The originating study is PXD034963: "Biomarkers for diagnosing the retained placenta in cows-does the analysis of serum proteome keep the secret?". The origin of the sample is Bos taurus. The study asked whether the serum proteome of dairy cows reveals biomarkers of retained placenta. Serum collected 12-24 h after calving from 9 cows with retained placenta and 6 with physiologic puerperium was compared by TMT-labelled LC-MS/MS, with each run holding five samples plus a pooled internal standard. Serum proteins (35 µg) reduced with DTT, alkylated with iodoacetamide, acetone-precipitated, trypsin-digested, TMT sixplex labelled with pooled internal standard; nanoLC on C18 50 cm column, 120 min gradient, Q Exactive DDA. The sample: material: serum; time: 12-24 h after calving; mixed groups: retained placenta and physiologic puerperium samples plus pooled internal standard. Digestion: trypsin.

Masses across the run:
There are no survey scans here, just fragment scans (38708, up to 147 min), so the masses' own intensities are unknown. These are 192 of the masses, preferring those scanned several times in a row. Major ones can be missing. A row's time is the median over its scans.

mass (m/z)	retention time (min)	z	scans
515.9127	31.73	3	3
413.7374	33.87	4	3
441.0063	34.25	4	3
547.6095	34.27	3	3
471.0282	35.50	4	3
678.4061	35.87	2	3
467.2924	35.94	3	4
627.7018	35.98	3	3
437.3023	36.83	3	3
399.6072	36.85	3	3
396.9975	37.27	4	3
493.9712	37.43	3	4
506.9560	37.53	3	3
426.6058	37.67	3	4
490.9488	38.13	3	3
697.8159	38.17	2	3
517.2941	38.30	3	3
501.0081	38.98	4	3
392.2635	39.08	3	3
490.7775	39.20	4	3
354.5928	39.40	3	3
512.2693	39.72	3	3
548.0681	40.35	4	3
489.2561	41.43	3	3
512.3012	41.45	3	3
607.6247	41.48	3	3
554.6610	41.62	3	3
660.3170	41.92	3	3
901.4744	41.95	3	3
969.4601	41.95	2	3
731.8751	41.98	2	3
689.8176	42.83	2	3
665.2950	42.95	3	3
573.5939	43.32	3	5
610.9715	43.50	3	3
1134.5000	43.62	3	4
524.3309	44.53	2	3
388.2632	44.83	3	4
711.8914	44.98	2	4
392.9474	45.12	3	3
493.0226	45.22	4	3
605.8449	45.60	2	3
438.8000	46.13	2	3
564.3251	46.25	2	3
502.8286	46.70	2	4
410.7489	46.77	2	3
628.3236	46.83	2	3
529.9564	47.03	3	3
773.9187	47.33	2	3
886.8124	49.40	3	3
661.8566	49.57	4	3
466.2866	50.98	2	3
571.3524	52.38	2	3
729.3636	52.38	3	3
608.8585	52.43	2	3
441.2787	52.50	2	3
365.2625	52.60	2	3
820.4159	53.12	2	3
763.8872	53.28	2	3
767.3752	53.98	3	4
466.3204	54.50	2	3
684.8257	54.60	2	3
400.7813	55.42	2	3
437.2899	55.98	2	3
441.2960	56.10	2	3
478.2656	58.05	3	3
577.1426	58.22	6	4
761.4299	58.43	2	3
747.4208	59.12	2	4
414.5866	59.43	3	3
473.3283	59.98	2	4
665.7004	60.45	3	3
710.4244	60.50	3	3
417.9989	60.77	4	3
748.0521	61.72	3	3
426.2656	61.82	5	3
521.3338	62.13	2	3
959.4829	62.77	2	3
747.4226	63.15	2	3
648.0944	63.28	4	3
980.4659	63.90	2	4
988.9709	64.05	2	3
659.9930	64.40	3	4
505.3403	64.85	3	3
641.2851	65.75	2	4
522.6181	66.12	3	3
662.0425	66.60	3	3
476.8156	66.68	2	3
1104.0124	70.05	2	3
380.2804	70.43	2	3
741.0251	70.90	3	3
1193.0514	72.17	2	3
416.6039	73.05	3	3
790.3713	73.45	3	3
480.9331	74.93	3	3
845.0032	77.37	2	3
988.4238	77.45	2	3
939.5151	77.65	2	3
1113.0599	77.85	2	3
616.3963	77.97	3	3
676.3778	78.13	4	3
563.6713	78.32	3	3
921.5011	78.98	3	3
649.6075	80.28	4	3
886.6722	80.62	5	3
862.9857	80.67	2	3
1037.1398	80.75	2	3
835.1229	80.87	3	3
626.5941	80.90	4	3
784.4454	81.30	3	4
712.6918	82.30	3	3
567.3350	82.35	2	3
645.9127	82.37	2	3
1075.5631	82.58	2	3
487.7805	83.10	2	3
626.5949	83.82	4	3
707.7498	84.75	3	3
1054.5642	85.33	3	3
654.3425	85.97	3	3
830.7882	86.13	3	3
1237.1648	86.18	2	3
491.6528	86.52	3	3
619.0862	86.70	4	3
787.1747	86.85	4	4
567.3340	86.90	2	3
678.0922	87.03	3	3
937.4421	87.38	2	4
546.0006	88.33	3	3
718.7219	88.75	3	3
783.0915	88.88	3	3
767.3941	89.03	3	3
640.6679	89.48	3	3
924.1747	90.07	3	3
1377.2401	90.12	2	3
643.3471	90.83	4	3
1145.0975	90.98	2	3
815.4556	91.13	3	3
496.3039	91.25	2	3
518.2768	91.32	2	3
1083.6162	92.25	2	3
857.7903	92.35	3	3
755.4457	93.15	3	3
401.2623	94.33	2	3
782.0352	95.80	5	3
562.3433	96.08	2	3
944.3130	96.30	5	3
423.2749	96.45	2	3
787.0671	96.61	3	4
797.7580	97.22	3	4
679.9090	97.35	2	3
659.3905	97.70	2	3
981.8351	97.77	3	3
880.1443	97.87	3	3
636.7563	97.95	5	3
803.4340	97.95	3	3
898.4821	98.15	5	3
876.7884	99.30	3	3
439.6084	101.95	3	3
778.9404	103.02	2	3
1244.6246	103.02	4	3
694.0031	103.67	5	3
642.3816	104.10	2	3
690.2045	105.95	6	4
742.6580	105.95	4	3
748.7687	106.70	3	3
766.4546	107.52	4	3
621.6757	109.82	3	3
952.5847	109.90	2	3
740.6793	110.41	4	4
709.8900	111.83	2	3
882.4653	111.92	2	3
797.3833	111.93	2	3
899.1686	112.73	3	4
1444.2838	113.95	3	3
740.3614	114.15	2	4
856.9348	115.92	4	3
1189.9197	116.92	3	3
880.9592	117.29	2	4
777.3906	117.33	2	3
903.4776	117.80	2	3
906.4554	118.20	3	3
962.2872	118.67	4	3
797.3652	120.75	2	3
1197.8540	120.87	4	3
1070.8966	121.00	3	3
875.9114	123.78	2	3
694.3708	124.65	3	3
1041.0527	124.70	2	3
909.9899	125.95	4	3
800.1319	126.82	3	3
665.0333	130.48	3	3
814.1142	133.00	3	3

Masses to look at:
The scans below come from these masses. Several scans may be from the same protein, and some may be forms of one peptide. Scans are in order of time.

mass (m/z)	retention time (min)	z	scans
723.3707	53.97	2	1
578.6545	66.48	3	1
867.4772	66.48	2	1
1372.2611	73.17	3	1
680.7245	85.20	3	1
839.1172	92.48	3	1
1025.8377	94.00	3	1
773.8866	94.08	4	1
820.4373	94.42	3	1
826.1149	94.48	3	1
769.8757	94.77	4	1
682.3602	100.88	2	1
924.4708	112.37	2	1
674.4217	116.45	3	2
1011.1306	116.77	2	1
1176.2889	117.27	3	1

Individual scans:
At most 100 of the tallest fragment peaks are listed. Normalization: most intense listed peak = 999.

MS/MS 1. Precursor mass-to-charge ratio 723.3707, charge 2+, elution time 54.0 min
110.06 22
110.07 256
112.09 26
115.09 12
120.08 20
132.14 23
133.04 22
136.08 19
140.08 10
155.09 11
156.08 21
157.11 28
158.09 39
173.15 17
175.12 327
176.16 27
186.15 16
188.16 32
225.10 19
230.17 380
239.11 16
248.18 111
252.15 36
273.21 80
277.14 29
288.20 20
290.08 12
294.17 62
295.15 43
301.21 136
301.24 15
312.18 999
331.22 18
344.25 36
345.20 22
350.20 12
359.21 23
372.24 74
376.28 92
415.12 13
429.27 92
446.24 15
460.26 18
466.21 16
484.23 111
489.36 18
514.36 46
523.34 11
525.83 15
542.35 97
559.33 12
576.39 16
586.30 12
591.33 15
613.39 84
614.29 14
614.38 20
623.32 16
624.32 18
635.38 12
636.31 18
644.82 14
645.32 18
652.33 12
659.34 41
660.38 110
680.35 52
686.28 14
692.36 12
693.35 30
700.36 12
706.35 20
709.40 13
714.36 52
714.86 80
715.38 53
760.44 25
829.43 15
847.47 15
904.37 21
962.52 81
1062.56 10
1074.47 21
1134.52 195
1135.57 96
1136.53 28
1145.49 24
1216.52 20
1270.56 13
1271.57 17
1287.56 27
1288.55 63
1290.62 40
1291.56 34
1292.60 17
Matched peaks:
| m/z | ion |
|---|---|
| 175.12 | y1 |
| 312.18 | y2 |
| 484.23 | y4 |
| 686.28 | y6 |
| 301.21 | b1 |
| 372.24 | b2 |
| 429.27 | b3 |
| 542.35 | b4 |
| 613.39 | b5 |
| 962.52 | b8 |
| 636.31 | b11(2+) |
| 158.09 | y1-NH3 |
| 294.17 | y2-H2O |
| 295.15 | y2-NH3 |
| 466.21 | y4-H2O |
| 273.21 | a1 |
| 344.25 | a2 |
| 514.36 | a4 |
| 714.36 | precursor-H2O(2+) |
| 714.86 | precursor-NH3(2+) |
| 110.07 | imm(H) |
| 112.09 | imm(R-NH3) |
| 120.08 | imm(F) |
| 230.17 | whole tag |
ID: [+229.1629]-AAGLAFSDGDHR
Confidence in the match: very high, 99%
Protein: Complement C4 (C4, P01030)

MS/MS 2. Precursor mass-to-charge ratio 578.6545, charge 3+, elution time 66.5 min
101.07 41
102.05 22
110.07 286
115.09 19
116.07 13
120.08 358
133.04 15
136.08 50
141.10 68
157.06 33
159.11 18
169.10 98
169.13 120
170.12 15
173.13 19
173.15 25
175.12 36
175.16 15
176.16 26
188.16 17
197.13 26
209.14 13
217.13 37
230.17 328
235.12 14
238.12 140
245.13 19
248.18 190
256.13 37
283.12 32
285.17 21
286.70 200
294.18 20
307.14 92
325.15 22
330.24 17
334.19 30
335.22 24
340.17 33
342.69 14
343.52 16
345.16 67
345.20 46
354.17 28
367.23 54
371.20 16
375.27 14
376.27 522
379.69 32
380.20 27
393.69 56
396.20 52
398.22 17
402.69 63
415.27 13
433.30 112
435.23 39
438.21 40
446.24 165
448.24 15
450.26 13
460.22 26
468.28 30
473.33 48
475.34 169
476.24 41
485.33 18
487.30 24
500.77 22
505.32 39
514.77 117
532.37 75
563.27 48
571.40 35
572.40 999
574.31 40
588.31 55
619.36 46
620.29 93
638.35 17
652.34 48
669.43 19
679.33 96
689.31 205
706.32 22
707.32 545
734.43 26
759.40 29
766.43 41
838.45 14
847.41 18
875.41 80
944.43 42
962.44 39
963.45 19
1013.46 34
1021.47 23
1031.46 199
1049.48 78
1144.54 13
Matched peaks:
| m/z | ion |
|---|---|
| 376.27 | y1 |
| 475.34 | y2 |
| 572.40 | y3 |
| 286.70 | y3(2+) |
| 345.20 | b1 |
| 476.24 | b2 |
| 563.27 | b3 |
| 620.29 | b4 |
| 707.32 | b5 |
| 875.41 | b7 |
| 962.44 | b8 |
| 1049.48 | b9 |
| 505.32 | y8-H2O(2+) |
| 689.31 | b5-H2O |
| 944.43 | b8-H2O |
| 1031.46 | b9-H2O |
| 1144.54 | b10-H2O |
| 448.24 | a2 |
| 679.33 | a5 |
| 847.41 | a7 |
| 141.10 | int. PA-CO |
| 169.10 | int. PA |
| 169.13 | int. PV-CO |
| 197.13 | int. PV |
| 238.12 | int. SPA-H2O |
| 256.13 | int. SPA |
| 230.17 | whole tag |
ID: [+229.1629]-DMSGSPASSIPVK[+229.1629]
Confidence in the match: very high, 99%
Protein: Complement C4 (C4, P01030)

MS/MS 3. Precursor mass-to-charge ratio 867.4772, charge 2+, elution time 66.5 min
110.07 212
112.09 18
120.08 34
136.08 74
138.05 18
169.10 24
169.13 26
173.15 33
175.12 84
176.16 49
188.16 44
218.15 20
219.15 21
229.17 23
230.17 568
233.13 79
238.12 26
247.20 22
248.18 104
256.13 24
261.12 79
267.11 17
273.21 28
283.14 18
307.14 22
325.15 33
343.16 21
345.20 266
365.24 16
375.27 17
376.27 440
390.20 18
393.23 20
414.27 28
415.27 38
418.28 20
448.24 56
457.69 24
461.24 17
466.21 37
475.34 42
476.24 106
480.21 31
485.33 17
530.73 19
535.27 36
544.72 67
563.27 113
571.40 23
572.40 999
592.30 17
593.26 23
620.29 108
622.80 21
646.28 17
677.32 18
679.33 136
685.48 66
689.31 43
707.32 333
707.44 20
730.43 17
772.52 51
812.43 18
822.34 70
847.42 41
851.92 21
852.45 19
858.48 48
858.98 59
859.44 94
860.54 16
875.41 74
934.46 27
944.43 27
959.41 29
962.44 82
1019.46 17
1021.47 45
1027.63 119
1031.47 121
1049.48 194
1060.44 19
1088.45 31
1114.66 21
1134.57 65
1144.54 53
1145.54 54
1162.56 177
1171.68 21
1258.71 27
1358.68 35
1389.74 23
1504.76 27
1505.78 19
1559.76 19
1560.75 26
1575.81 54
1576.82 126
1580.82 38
Same neutral mass as scan 2, at another charge and at about the same time. Shared peaks include scan 2's b4, b5, b7, b8, b9, y1, y2 and y3.
Matched peaks:
| m/z | ion |
|---|---|
| 376.27 | y1 |
| 475.34 | y2 |
| 572.40 | y3 |
| 685.48 | y4 |
| 772.52 | y5 |
| 1027.63 | y8 |
| 1114.66 | y9 |
| 1171.68 | y10 |
| 1258.71 | y11 |
| 345.20 | b1 |
| 476.24 | b2 |
| 563.27 | b3 |
| 620.29 | b4 |
| 707.32 | b5 |
| 875.41 | b7 |
| 962.44 | b8 |
| 1049.48 | b9 |
| 1162.56 | b10 |
| 1358.68 | b12 |
| 689.31 | b5-H2O |
| 944.43 | b8-H2O |
| 1031.47 | b9-H2O |
| 1144.54 | b10-H2O |
| 448.24 | a2 |
| 535.27 | a3 |
| 592.30 | a4 |
| 679.33 | a5 |
| 847.42 | a7 |
| 1134.57 | a10 |
| 169.10 | int. PA |
| 238.12 | int. SPA-H2O |
| 256.13 | int. SPA |
| 343.16 | int. SPAS |
| 230.17 | whole tag |
| 1145.54 | b10-H2O 13C |
ID: [+229.1629]-DMSGSPASSIPVK[+229.1629]
Confidence in the match: very high, 99%
Protein: Complement C4 (C4, P01030)

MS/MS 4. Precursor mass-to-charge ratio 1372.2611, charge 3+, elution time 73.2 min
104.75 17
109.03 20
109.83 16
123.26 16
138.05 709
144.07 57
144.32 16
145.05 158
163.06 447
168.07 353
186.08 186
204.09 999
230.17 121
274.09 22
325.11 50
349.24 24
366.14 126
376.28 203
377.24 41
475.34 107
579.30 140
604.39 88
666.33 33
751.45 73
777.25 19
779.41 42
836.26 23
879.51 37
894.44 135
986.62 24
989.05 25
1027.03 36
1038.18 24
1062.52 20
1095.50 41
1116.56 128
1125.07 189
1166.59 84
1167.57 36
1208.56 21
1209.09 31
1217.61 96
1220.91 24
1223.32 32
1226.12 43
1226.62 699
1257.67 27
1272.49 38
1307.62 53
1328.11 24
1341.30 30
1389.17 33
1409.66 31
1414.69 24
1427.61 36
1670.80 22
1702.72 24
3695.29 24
Matched peaks:
| m/z | ion |
|---|---|
| 376.28 | y1 |
| 475.34 | y2 |
| 604.39 | y3 |
| 751.45 | y4 |
| 879.51 | y5 |
| 377.24 | b1 |
| 579.30 | b3 |
| 666.33 | b4 |
| 779.41 | b5 |
| 894.44 | b6 |
| 1095.50 | b8 |
| 349.24 | a1 |
| 138.05 | oxonium HexNAc fragment |
| 144.07 | oxonium HexNAc fragment |
| 168.07 | oxonium HexNAc-2H2O |
| 186.08 | oxonium HexNAc-H2O |
| 204.09 | oxonium HexNAc |
| 366.14 | oxonium HexHexNAc |
| 1125.07 | Y0(2+) |
| 1226.62 | Y1(2+) |
| 230.17 | whole tag |
ID: [+229.1629]-FSDSLDSN[+1864.6342]SSTQFEVK[+229.1629] selected as M+1
Confidence in the match: high, 90%
Protein: Complement C4 (C4, P01030)

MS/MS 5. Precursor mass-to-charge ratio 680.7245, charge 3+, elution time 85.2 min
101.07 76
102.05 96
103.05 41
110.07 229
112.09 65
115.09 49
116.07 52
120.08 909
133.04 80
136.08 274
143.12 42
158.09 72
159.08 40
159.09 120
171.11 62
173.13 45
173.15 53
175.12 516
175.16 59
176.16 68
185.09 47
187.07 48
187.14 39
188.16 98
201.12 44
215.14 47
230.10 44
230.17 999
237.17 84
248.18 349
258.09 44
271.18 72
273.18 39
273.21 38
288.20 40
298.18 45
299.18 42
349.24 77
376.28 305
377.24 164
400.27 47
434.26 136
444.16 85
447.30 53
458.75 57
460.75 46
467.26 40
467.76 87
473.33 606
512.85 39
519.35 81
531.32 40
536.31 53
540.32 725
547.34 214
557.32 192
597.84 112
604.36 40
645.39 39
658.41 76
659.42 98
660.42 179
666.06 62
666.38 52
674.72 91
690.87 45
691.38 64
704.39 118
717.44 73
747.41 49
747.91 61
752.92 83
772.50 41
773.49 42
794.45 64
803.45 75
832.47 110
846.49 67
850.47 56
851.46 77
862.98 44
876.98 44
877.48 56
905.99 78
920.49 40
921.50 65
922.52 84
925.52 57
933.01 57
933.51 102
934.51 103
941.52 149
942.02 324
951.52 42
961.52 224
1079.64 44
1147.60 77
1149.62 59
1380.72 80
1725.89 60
Matched peaks:
| m/z | ion |
|---|---|
| 175.12 | y1 |
| 288.20 | y2 |
| 536.31 | y4 |
| 447.30 | y5(2+) |
| 1079.64 | y7 |
| 540.32 | y7(2+) |
| 597.84 | y8(2+) |
| 1380.72 | y10 |
| 690.87 | y10(2+) |
| 747.41 | y11(2+) |
| 832.47 | y13(2+) |
| 377.24 | b1 |
| 434.26 | b2 |
| 547.34 | b3 |
| 660.42 | b4 |
| 717.44 | b5 |
| 846.49 | b6 |
| 961.52 | b7 |
| 1147.60 | b9 |
| 752.92 | b10(2+) |
| 803.45 | b11(2+) |
| 876.98 | b12(2+) |
| 933.51 | b13(2+) |
| 158.09 | y1-NH3 |
| 271.18 | y2-NH3 |
| 531.32 | y7-H2O(2+) |
| 794.45 | b11-H2O(2+) |
| 349.24 | a1 |
| 519.35 | a3 |
| 674.72 | precursor-H2O(3+) |
| 102.05 | imm(E) |
| 112.09 | imm(R-NH3) |
| 120.08 | imm(F) |
| 230.17 | whole tag |
| 747.91 | y11(2+) 13C |
| 877.48 | b12(2+) 13C |
ID: [+229.1629]-FGLLGEDGEK[+229.1629]TFLR
Confidence in the match: very high, 99%
Protein: Complement C4 (C4, P01030)

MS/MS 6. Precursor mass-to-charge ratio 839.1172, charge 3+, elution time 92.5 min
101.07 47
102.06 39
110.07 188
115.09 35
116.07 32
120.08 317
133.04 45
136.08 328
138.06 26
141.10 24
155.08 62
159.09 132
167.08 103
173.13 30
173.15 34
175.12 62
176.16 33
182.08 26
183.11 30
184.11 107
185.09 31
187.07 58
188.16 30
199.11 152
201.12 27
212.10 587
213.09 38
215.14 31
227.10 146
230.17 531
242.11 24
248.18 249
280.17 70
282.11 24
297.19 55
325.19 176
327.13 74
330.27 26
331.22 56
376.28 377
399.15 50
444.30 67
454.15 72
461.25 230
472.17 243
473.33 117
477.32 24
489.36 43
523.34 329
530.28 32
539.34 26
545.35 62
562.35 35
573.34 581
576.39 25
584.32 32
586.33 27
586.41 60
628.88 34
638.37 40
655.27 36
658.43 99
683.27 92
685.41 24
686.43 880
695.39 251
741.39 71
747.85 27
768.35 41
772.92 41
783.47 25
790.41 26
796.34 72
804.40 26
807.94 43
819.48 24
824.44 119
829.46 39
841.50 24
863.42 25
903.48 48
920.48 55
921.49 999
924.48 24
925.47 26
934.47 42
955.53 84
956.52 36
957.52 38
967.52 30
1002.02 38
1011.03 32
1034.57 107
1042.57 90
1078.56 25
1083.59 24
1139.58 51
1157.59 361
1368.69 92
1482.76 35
Matched peaks:
| m/z | ion |
|---|---|
| 376.28 | y1 |
| 523.34 | y2 |
| 638.37 | y3 |
| 695.39 | y4 |
| 824.44 | y5 |
| 921.49 | y6 |
| 461.25 | y6(2+) |
| 1034.57 | y7 |
| 331.22 | b1 |
| 444.30 | b2 |
| 573.34 | b3 |
| 686.43 | b4 |
| 783.47 | b5 |
| 955.53 | b7 |
| 1042.57 | b8 |
| 1157.59 | b9 |
| 1368.69 | b11 |
| 903.48 | y6-H2O |
| 1139.58 | b9-H2O |
| 545.35 | a3 |
| 658.43 | a4 |
| 155.08 | int. PG |
| 184.11 | int. PN-CO |
| 185.09 | int. DP-CO |
| 187.07 | int. EG |
| 199.11 | int. PE-CO |
| 212.10 | int. PN |
| 213.09 | int. DP |
| 227.10 | int. PE |
| 325.19 | int. PNI |
| 327.13 | int. DPN |
| 399.15 | int. PEGD |
| 472.17 | int. PGN[+0.9840]SD |
| 102.06 | imm(E) |
| 120.08 | imm(F) |
| 230.17 | whole tag |
ID: [+229.1629]-TLEIPGN[+0.9840]SDPNIIPEGDFK[+229.1629]
Confidence in the match: high, 90%
Protein: Complement C4 (C4, P01030)

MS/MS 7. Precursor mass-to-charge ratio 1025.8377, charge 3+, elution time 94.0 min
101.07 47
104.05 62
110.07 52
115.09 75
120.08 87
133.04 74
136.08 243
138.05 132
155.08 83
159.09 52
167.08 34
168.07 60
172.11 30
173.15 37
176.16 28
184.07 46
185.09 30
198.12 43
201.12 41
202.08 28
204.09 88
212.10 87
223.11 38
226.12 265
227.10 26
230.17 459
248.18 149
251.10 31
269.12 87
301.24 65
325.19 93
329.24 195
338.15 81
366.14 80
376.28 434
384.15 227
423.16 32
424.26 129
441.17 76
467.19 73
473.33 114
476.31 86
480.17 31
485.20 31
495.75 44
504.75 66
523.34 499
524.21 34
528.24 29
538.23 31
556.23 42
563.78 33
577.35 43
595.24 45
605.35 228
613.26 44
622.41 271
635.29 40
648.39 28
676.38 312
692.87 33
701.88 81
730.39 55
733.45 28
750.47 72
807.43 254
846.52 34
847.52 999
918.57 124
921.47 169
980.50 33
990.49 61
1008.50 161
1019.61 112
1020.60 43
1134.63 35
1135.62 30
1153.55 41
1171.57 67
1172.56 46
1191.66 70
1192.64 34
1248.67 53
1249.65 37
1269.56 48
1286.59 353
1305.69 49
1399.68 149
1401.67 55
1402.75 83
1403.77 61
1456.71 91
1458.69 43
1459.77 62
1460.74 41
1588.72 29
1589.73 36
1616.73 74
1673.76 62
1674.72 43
Matched peaks:
| m/z | ion |
|---|---|
| 376.28 | y1 |
| 523.34 | y2 |
| 622.41 | y3 |
| 750.47 | y4 |
| 847.52 | y5 |
| 424.26 | y5(2+) |
| 918.57 | y6 |
| 1019.61 | y7 |
| 1134.63 | y8 |
| 1191.66 | y9 |
| 1248.67 | y10 |
| 1305.69 | y11 |
| 1402.75 | y12 |
| 701.88 | y12(2+) |
| 1459.77 | y13 |
| 730.39 | y13(2+) |
| 329.24 | b1 |
| 476.31 | b2 |
| 605.35 | b3 |
| 676.38 | b4 |
| 807.43 | b5 |
| 921.47 | b6 |
| 1008.50 | b7 |
| 1171.57 | b8 |
| 1286.59 | b9 |
| 1399.68 | b10 |
| 1456.71 | b11 |
| 1616.73 | b12 |
| 1673.76 | b13 |
| 733.45 | y4-NH3 |
| 692.87 | y12-H2O(2+) |
| 990.49 | b7-H2O |
| 1153.55 | b8-H2O |
| 1269.56 | b9-NH3 |
| 301.24 | a1 |
| 577.35 | a3 |
| 648.39 | a4 |
| 155.08 | int. GP |
| 184.07 | int. NS-H2O |
| 198.12 | int. PQ-CO |
| 202.08 | int. NS |
| 212.10 | int. GPG |
| 223.11 | int. SY-CO |
| 226.12 | int. PQ |
| 251.10 | int. SY |
| 269.12 | int. GPGG |
| 325.19 | int. PQV |
| 384.15 | int. PGGGD |
| 480.17 | int. NSYD |
| 485.20 | int. PGGGDT |
| 101.07 | imm(Q) |
| 104.05 | imm(M) |
| 120.08 | imm(F) |
| 133.04 | imm(C(cam)) |
| 136.08 | imm(Y) |
| 230.17 | whole tag |
ID: [+229.1629]-VFEAMNSYDLGC[+57.0215]GPGGGDTAPQVFK[+229.1629]
Confidence in the match: very high, 99%
Protein: Complement C4 (C4, P01030)

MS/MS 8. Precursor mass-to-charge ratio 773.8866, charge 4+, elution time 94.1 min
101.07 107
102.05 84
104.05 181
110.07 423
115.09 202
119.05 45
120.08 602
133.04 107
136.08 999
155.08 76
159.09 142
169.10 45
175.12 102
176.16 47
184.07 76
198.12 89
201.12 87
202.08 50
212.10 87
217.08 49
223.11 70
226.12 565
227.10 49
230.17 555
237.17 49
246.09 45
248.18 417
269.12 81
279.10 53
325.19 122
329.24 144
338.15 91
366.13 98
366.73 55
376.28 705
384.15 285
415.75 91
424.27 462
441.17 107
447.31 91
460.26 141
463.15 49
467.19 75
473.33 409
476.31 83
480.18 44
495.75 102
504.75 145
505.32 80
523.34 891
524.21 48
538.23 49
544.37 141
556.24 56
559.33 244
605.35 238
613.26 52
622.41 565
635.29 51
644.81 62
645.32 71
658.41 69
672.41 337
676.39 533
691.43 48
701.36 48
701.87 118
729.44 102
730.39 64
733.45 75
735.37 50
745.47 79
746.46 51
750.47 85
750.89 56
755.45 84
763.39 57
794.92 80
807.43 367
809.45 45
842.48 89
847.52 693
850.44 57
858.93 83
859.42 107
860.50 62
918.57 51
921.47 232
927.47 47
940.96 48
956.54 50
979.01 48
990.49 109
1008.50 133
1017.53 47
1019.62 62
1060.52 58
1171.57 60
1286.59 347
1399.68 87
Matched peaks:
| m/z | ion |
|---|---|
| 376.28 | y1 |
| 523.34 | y2 |
| 622.41 | y3 |
| 750.47 | y4 |
| 847.52 | y5 |
| 424.27 | y5(2+) |
| 918.57 | y6 |
| 1019.62 | y7 |
| 329.24 | b1 |
| 476.31 | b2 |
| 605.35 | b3 |
| 676.39 | b4 |
| 807.43 | b5 |
| 921.47 | b6 |
| 1008.50 | b7 |
| 1171.57 | b8 |
| 1286.59 | b9 |
| 1399.68 | b10 |
| 733.45 | y4-NH3 |
| 415.75 | y5-NH3(2+) |
| 701.36 | y12-NH3(2+) |
| 990.49 | b7-H2O |
| 169.10 | int. AP |
| 184.07 | int. NS-H2O |
| 198.12 | int. PQ-CO |
| 202.08 | int. NS |
| 217.08 | int. DT |
| 226.12 | int. PQ |
| 246.09 | int. MN |
| 279.10 | int. YD |
| 325.19 | int. PQV |
| 366.13 | int. SYD |
| 480.18 | int. NSYD |
| 101.07 | imm(Q) |
| 102.05 | imm(E) |
| 104.05 | imm(M) |
| 120.08 | imm(F) |
| 133.04 | imm(C(cam)) |
| 136.08 | imm(Y) |
| 230.17 | whole tag |
ID: [+229.1629]-VFEAMNSYDLGC[+57.0215]GP[+15.9949]GGGDTAPQVFK[+229.1629] selected as M+1
Confidence in the match: high, 90%
Protein: Complement C4 (C4, P01030)

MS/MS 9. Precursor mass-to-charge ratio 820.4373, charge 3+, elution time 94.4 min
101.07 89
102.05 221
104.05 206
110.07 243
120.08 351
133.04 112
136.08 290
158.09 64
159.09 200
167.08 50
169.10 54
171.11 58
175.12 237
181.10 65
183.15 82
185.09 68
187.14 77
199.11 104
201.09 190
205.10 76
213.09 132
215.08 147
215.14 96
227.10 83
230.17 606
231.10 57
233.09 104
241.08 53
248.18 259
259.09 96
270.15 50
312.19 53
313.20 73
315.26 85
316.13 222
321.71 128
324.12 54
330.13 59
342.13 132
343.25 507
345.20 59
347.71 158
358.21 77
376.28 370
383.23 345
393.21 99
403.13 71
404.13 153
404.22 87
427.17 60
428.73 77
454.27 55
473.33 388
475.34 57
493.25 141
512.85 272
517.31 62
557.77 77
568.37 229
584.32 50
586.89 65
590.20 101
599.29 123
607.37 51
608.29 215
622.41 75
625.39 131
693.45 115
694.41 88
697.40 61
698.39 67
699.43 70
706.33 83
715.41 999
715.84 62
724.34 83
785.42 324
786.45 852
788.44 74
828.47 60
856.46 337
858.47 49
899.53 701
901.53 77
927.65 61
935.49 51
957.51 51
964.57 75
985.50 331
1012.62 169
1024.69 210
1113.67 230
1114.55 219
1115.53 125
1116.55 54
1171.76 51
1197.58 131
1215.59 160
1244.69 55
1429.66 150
Matched peaks:
| m/z | ion |
|---|---|
| 175.12 | y1 |
| 404.22 | y4 |
| 517.31 | y5 |
| 715.41 | y7 |
| 358.21 | y7(2+) |
| 786.45 | y8 |
| 899.53 | y9 |
| 1012.62 | y10 |
| 1113.67 | y11 |
| 1244.69 | y12 |
| 343.25 | b1 |
| 568.37 | b3 |
| 625.39 | b4 |
| 785.42 | b5 |
| 856.46 | b6 |
| 985.50 | b7 |
| 1215.59 | b9 |
| 158.09 | y1-NH3 |
| 697.40 | y7-H2O |
| 698.39 | y7-NH3 |
| 607.37 | b4-H2O |
| 1197.58 | b9-H2O |
| 1429.66 | b11-H2O |
| 315.26 | a1 |
| 957.51 | a7 |
| 169.10 | int. AP |
| 171.11 | int. PT-CO |
| 181.10 | int. PT-H2O |
| 187.14 | int. TL-CO |
| 199.11 | int. PT |
| 201.09 | int. AE |
| 205.10 | int. TM-CO |
| 213.09 | int. Q[+0.9840]T-H2O |
| 215.08 | int. TM-H2O |
| 215.14 | int. TL |
| 231.10 | int. Q[+0.9840]T |
| 233.09 | int. TM |
| 241.08 | int. EQ[+0.9840]-H2O |
| 259.09 | int. EQ[+0.9840] |
| 270.15 | int. APT |
| 312.19 | int. PTL |
| 330.13 | int. AEQ[+0.9840] |
| 383.23 | int. LAPT |
| 454.27 | int. PTLAA |
| 101.07 | imm(Q) |
| 102.05 | imm(E) |
| 104.05 | imm(M) |
| 133.04 | imm(C(cam)) |
| 230.17 | whole tag |
ID: [+229.1629]-LPQGC[+57.0215]AEQ[+0.9840]TMTLLAPTLAASR
Confidence in the match: high, 90%
Protein: Complement C4 (C4, P01030)

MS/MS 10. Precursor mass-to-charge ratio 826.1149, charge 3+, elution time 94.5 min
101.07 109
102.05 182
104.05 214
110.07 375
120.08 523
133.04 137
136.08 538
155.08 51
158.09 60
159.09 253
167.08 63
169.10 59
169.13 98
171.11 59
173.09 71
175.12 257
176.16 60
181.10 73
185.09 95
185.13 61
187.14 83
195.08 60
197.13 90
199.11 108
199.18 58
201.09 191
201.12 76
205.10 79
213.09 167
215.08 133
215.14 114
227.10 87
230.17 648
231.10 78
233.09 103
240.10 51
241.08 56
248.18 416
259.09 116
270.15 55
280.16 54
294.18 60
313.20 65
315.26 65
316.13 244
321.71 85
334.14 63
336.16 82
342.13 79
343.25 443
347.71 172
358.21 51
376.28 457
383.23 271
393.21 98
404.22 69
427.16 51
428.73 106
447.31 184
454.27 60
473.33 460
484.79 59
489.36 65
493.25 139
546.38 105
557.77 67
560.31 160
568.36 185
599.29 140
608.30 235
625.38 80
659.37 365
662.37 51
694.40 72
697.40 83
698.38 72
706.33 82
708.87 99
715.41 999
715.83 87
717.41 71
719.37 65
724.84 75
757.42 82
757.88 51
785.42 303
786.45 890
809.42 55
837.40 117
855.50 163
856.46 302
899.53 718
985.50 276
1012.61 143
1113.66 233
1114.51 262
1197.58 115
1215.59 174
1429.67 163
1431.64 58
Matched peaks:
| m/z | ion |
|---|---|
| 175.12 | y1 |
| 404.22 | y4 |
| 715.41 | y7 |
| 358.21 | y7(2+) |
| 786.45 | y8 |
| 899.53 | y9 |
| 1012.61 | y10 |
| 1113.66 | y11 |
| 343.25 | b1 |
| 568.36 | b3 |
| 625.38 | b4 |
| 785.42 | b5 |
| 856.46 | b6 |
| 985.50 | b7 |
| 1215.59 | b9 |
| 158.09 | y1-NH3 |
| 697.40 | y7-H2O |
| 698.38 | y7-NH3 |
| 1197.58 | b9-H2O |
| 315.26 | a1 |
| 757.42 | a5 |
| 270.15 | int. APT |
| 383.23 | int. LAPT |
| 454.27 | int. PTLAA |
| 101.07 | imm(Q) |
| 102.05 | imm(E) |
| 104.05 | imm(M) |
| 133.04 | imm(C(cam)) |
| 230.17 | whole tag |
ID: [+229.1629]-LPQGC[+57.0215]AEQ[+0.9840]TM[+15.9949]TLLAPTLAASR selected as M+1
Confidence in the match: high, 85%
Protein: Complement C4 (C4, P01030)

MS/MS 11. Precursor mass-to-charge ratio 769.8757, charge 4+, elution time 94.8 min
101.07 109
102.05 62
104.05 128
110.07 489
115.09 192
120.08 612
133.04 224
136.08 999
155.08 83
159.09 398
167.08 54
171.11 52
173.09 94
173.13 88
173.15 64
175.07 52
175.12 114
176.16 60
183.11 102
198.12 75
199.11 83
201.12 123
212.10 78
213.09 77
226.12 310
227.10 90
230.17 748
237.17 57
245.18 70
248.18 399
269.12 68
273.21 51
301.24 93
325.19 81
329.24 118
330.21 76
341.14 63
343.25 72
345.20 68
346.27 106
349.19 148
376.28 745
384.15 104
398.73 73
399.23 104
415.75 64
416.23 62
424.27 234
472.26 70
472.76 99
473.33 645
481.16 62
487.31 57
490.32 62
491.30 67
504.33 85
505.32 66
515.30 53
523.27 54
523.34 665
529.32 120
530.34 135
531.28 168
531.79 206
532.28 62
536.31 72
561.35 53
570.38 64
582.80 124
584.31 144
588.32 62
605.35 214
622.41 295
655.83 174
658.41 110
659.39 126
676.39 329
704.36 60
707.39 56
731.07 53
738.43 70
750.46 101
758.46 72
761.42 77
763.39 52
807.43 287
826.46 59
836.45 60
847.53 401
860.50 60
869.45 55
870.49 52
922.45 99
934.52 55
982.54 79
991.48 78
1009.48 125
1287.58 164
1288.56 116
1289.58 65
Relative to scan 7, the neutral mass is about 0.98 Da heavier. Shared peaks include scan 7's b4, b5, y1, y2, y3, y4, y5 and y5(2+). Shifted by that mass: that scan's b6 to 922.45, b7 to 1009.48, b9 to 1287.58.
Matched peaks:
| m/z | ion |
|---|---|
| 376.28 | y1 |
| 523.34 | y2 |
| 622.41 | y3 |
| 750.46 | y4 |
| 847.53 | y5 |
| 424.27 | y5(2+) |
| 329.24 | b1 |
| 605.35 | b3 |
| 676.39 | b4 |
| 807.43 | b5 |
| 922.45 | b6 |
| 1009.48 | b7 |
| 1287.58 | b9 |
| 415.75 | y5-NH3(2+) |
| 991.48 | b7-H2O |
| 301.24 | a1 |
| 212.10 | int. GPG |
| 269.12 | int. GPGG |
| 325.19 | int. PQV |
| 384.15 | int. PGGGD |
| 481.16 | int. N[+0.9840]SYD |
| 101.07 | imm(Q) |
| 102.05 | imm(E) |
| 104.05 | imm(M) |
| 120.08 | imm(F) |
| 133.04 | imm(C(cam)) |
| 136.08 | imm(Y) |
| 230.17 | whole tag |
ID: [+229.1629]-VFEAMN[+0.9840]SYDLGC[+57.0215]GPGGGDTAPQVFK[+229.1629]
Confidence in the match: very high, 99%
Protein: Complement C4 (C4, P01030)

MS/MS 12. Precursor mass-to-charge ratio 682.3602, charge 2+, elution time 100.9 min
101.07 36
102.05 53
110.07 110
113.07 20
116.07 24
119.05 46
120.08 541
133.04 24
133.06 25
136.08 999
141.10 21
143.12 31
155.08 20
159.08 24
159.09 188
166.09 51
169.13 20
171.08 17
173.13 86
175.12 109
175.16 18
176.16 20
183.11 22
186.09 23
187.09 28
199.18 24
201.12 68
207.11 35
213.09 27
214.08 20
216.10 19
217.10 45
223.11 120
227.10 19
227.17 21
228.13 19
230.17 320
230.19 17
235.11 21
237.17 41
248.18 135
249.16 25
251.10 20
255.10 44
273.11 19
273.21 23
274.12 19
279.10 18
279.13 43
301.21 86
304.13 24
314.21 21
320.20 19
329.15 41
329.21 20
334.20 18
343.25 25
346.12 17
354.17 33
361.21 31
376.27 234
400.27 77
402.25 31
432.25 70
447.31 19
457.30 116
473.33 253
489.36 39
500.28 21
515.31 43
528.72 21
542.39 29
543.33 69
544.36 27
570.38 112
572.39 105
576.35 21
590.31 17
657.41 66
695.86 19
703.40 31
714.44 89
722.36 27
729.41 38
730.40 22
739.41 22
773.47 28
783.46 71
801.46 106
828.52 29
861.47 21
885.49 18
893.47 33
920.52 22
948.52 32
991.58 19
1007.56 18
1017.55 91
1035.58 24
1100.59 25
Matched peaks:
| m/z | ion |
|---|---|
| 166.09 | y1 |
| 329.15 | y2 |
| 301.21 | b1 |
| 400.27 | b2 |
| 457.30 | b3 |
| 570.38 | b4 |
| 657.41 | b5 |
| 714.44 | b6 |
| 801.46 | b7 |
| 948.52 | b8 |
| 1035.58 | b9 |
| 783.46 | b7-H2O |
| 1017.55 | b9-H2O |
| 273.21 | a1 |
| 542.39 | a4 |
| 773.47 | a7 |
| 173.13 | int. IS-CO |
| 183.11 | int. IS-H2O |
| 201.12 | int. IS |
| 207.11 | int. SF-CO |
| 217.10 | int. SF-H2O |
| 223.11 | int. SY-CO |
| 235.11 | int. SF |
| 251.10 | int. SY |
| 120.08 | imm(F) |
| 136.08 | imm(Y) |
| 230.17 | whole tag |
ID: [+229.1629]-AVGISGSFSYF
Confidence in the match: very high, 99%
Protein: Complement C4 (C4, P01030)

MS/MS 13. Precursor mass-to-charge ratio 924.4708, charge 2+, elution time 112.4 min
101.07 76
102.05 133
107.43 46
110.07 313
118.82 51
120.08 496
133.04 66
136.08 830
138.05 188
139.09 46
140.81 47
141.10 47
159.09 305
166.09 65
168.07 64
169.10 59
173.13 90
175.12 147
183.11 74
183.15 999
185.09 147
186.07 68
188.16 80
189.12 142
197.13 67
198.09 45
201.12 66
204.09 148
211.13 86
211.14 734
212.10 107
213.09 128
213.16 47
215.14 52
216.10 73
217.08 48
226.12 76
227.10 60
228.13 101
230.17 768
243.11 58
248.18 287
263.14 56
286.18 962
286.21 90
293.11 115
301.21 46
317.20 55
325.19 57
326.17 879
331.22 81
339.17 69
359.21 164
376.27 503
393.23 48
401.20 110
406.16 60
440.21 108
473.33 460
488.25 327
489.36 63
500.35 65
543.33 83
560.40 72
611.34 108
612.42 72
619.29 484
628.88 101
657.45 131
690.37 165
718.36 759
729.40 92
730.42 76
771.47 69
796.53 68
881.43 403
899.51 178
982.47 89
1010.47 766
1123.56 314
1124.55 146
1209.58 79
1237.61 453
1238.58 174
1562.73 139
Matched peaks:
| m/z | ion |
|---|---|
| 189.12 | y2 |
| 286.18 | y3 |
| 401.20 | y4 |
| 611.34 | y6 |
| 359.21 | b1 |
| 488.25 | b2 |
| 619.29 | b3 |
| 718.36 | b4 |
| 881.43 | b5 |
| 1010.47 | b6 |
| 1123.56 | b7 |
| 1237.61 | b8 |
| 331.22 | a1 |
| 690.37 | a4 |
| 326.17 | int. PLD |
| 440.21 | int. NPLD |
| 102.05 | imm(E) |
| 136.08 | imm(Y) |
| 230.17 | whole tag |
ID: [+229.1629]-EEMVYELNPLDPLG
Confidence in the match: very high, 99%
Protein: Complement C4 (C4, P01030)

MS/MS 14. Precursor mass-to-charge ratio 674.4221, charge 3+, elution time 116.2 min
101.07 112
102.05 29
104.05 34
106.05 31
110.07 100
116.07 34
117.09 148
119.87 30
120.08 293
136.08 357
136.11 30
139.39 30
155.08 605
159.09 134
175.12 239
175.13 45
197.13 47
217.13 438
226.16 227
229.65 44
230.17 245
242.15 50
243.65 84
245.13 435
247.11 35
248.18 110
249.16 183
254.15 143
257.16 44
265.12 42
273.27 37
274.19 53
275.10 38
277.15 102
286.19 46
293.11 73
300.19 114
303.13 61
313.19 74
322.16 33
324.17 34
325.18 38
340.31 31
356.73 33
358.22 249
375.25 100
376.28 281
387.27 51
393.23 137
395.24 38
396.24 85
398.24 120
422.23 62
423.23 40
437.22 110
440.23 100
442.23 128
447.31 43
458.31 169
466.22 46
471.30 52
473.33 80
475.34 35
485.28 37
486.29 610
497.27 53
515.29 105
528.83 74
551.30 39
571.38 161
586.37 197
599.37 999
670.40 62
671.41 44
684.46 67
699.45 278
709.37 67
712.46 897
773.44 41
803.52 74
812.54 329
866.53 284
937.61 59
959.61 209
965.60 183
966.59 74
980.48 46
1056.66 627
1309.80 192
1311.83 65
Matched peaks:
| m/z | ion |
|---|---|
| 175.12 | y1 |
| 274.19 | y2 |
| 387.27 | y3 |
| 458.31 | y4 |
| 586.37 | y5 |
| 699.45 | y6 |
| 812.54 | y7 |
| 959.61 | y8 |
| 1056.66 | y9 |
| 528.83 | y9(2+) |
| 1309.80 | y12 |
| 486.29 | b2 |
| 599.37 | b3 |
| 712.46 | b4 |
| 866.53 | b6 |
| 965.60 | b7 |
| 257.16 | y2-NH3 |
| 571.38 | a3 |
| 937.61 | a7 |
| 155.08 | int. PG |
| 197.13 | int. VP |
| 217.13 | int. PF-CO |
| 242.15 | int. QL |
| 245.13 | int. PF |
| 254.15 | int. PGV |
| 313.19 | int. LQA |
| 471.30 | int. PFLL |
| 101.07 | imm(Q) |
| 120.08 | imm(F) |
| 230.17 | whole tag |
ID: [+229.1629]-QQLIPGVPFLLQALVR
Confidence in the match: very high, 99%
Protein: Complement C4 (C4, P01030)

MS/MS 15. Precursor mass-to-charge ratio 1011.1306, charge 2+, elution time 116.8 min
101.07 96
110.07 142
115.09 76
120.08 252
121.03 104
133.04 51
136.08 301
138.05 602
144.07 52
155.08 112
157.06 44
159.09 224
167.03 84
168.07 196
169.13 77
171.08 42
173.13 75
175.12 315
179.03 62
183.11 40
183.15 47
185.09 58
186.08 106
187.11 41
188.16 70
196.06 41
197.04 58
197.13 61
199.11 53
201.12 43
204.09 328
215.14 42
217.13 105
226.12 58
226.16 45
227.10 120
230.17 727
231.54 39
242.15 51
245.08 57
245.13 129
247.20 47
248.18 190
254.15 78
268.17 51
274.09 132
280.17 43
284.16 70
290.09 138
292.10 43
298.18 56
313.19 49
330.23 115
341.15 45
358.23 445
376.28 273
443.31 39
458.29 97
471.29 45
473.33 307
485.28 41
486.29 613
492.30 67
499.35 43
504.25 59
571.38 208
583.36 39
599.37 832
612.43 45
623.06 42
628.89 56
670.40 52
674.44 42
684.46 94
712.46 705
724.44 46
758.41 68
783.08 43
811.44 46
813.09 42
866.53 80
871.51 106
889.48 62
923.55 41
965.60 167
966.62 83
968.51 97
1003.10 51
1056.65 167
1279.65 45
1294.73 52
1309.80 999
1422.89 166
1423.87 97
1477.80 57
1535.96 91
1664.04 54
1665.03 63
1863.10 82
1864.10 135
The same neutral mass as scan 14, in a different charge state. Recurring here: that scan's b2, b3, b4, b6, b7, y1, y9 and y12.
Matched peaks:
| m/z | ion |
|---|---|
| 175.12 | y1 |
| 1056.65 | y9 |
| 1309.80 | y12 |
| 1422.89 | y13 |
| 1535.96 | y14 |
| 1664.04 | y15 |
| 358.23 | b1 |
| 486.29 | b2 |
| 599.37 | b3 |
| 712.46 | b4 |
| 866.53 | b6 |
| 965.60 | b7 |
| 330.23 | a1 |
| 458.29 | a2 |
| 571.38 | a3 |
| 684.46 | a4 |
| 254.15 | int. PGV |
| 268.17 | int. IPG |
| 313.19 | int. LQA |
| 101.07 | imm(Q) |
| 120.08 | imm(F) |
| 230.17 | whole tag |
| 1665.03 | y15 13C |
ID: [+229.1629]-QQLIPGVPFLLQALVR
Confidence in the match: high, 90%
Protein: Complement C4 (C4, P01030)

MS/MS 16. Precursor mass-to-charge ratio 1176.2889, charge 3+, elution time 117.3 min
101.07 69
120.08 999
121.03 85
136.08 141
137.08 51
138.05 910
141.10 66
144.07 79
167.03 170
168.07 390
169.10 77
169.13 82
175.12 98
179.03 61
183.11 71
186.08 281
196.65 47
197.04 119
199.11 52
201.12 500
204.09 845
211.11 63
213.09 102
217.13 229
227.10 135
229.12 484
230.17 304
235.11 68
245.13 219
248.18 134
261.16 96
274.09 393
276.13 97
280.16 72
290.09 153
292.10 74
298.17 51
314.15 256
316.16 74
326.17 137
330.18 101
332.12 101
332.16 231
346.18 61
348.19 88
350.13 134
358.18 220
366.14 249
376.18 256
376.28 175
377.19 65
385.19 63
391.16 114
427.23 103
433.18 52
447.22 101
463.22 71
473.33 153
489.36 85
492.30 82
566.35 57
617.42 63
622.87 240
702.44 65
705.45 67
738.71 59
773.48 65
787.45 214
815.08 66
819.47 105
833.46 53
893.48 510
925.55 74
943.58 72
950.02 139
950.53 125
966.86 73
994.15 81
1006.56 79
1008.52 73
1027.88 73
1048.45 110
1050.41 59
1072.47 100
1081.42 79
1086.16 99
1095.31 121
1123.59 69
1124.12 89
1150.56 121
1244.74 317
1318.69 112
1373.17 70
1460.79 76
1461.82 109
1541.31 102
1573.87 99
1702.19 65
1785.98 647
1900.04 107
Matched peaks:
| m/z | ion |
|---|---|
| 175.12 | y1 |
| 1244.74 | y9 |
| 622.87 | y9(2+) |
| 1460.79 | y11 |
| 1573.87 | y12 |
| 787.45 | y12(2+) |
| 1785.98 | y14 |
| 893.48 | y14(2+) |
| 950.02 | y15(2+) |
| 1006.56 | y16(2+) |
| 1318.69 | y21(2+) |
| 229.12 | b2 |
| 376.18 | b3 |
| 447.22 | b4 |
| 1541.31 | b25(2+) |
| 316.16 | y3-NH3 |
| 211.11 | b2-H2O |
| 358.18 | b3-H2O |
| 201.12 | a2 |
| 348.19 | a3 |
| 314.15 | int. PFS-H2O |
| 326.17 | int. IPD |
| 332.12 | int. DSF-H2O |
| 332.16 | int. PFS |
| 350.13 | int. DSF |
| 391.16 | int. FQD |
| 463.22 | int. DSFL |
| 101.07 | imm(Q) |
| 120.08 | imm(F) |
| 230.17 | whole tag |
ID: EVFAPFSIFQDSFLIPDISEPGTWK[+229.1629]ISAR
Confidence in the match: high, 90%
Protein: Complement C4 (C4, P01030)

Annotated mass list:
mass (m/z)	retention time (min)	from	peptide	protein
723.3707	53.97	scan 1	[+229.1629]-AAGLAFSDGDHR	C4
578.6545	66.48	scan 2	[+229.1629]-DMSGSPASSIPVK[+229.1629]	C4
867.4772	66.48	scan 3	[+229.1629]-DMSGSPASSIPVK[+229.1629]	C4
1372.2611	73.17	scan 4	[+229.1629]-FSDSLDSN[+1864.6342]SSTQFEVK[+229.1629] selected as M+1	C4
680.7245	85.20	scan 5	[+229.1629]-FGLLGEDGEK[+229.1629]TFLR	C4
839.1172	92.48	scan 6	[+229.1629]-TLEIPGN[+0.9840]SDPNIIPEGDFK[+229.1629]	C4
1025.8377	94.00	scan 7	[+229.1629]-VFEAMNSYDLGC[+57.0215]GPGGGDTAPQVFK[+229.1629]	C4
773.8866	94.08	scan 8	[+229.1629]-VFEAMNSYDLGC[+57.0215]GP[+15.9949]GGGDTAPQVFK[+229.1629] selected as M+1	C4
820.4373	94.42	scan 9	[+229.1629]-LPQGC[+57.0215]AEQ[+0.9840]TMTLLAPTLAASR	C4
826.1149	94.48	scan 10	[+229.1629]-LPQGC[+57.0215]AEQ[+0.9840]TM[+15.9949]TLLAPTLAASR selected as M+1	C4
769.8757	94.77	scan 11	[+229.1629]-VFEAMN[+0.9840]SYDLGC[+57.0215]GPGGGDTAPQVFK[+229.1629]	C4
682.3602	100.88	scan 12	[+229.1629]-AVGISGSFSYF	C4
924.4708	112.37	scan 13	[+229.1629]-EEMVYELNPLDPLG	C4
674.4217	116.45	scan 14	[+229.1629]-QQLIPGVPFLLQALVR	C4
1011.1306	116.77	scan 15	[+229.1629]-QQLIPGVPFLLQALVR	C4
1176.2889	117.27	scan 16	EVFAPFSIFQDSFLIPDISEPGTWK[+229.1629]ISAR	C4

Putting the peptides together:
- Scans 1, 2, 3, 4, 5, 6, 7, 8, 9, 10, 11, 12, 13, 14, 15 and 16: 11 peptides of Complement C4 (C4, P01030). These scans cover residues 189-233, 283-296, 375-403, 493-503, 622-658, 940-953, 955-973 and 1004-1024 of its 1741 residues.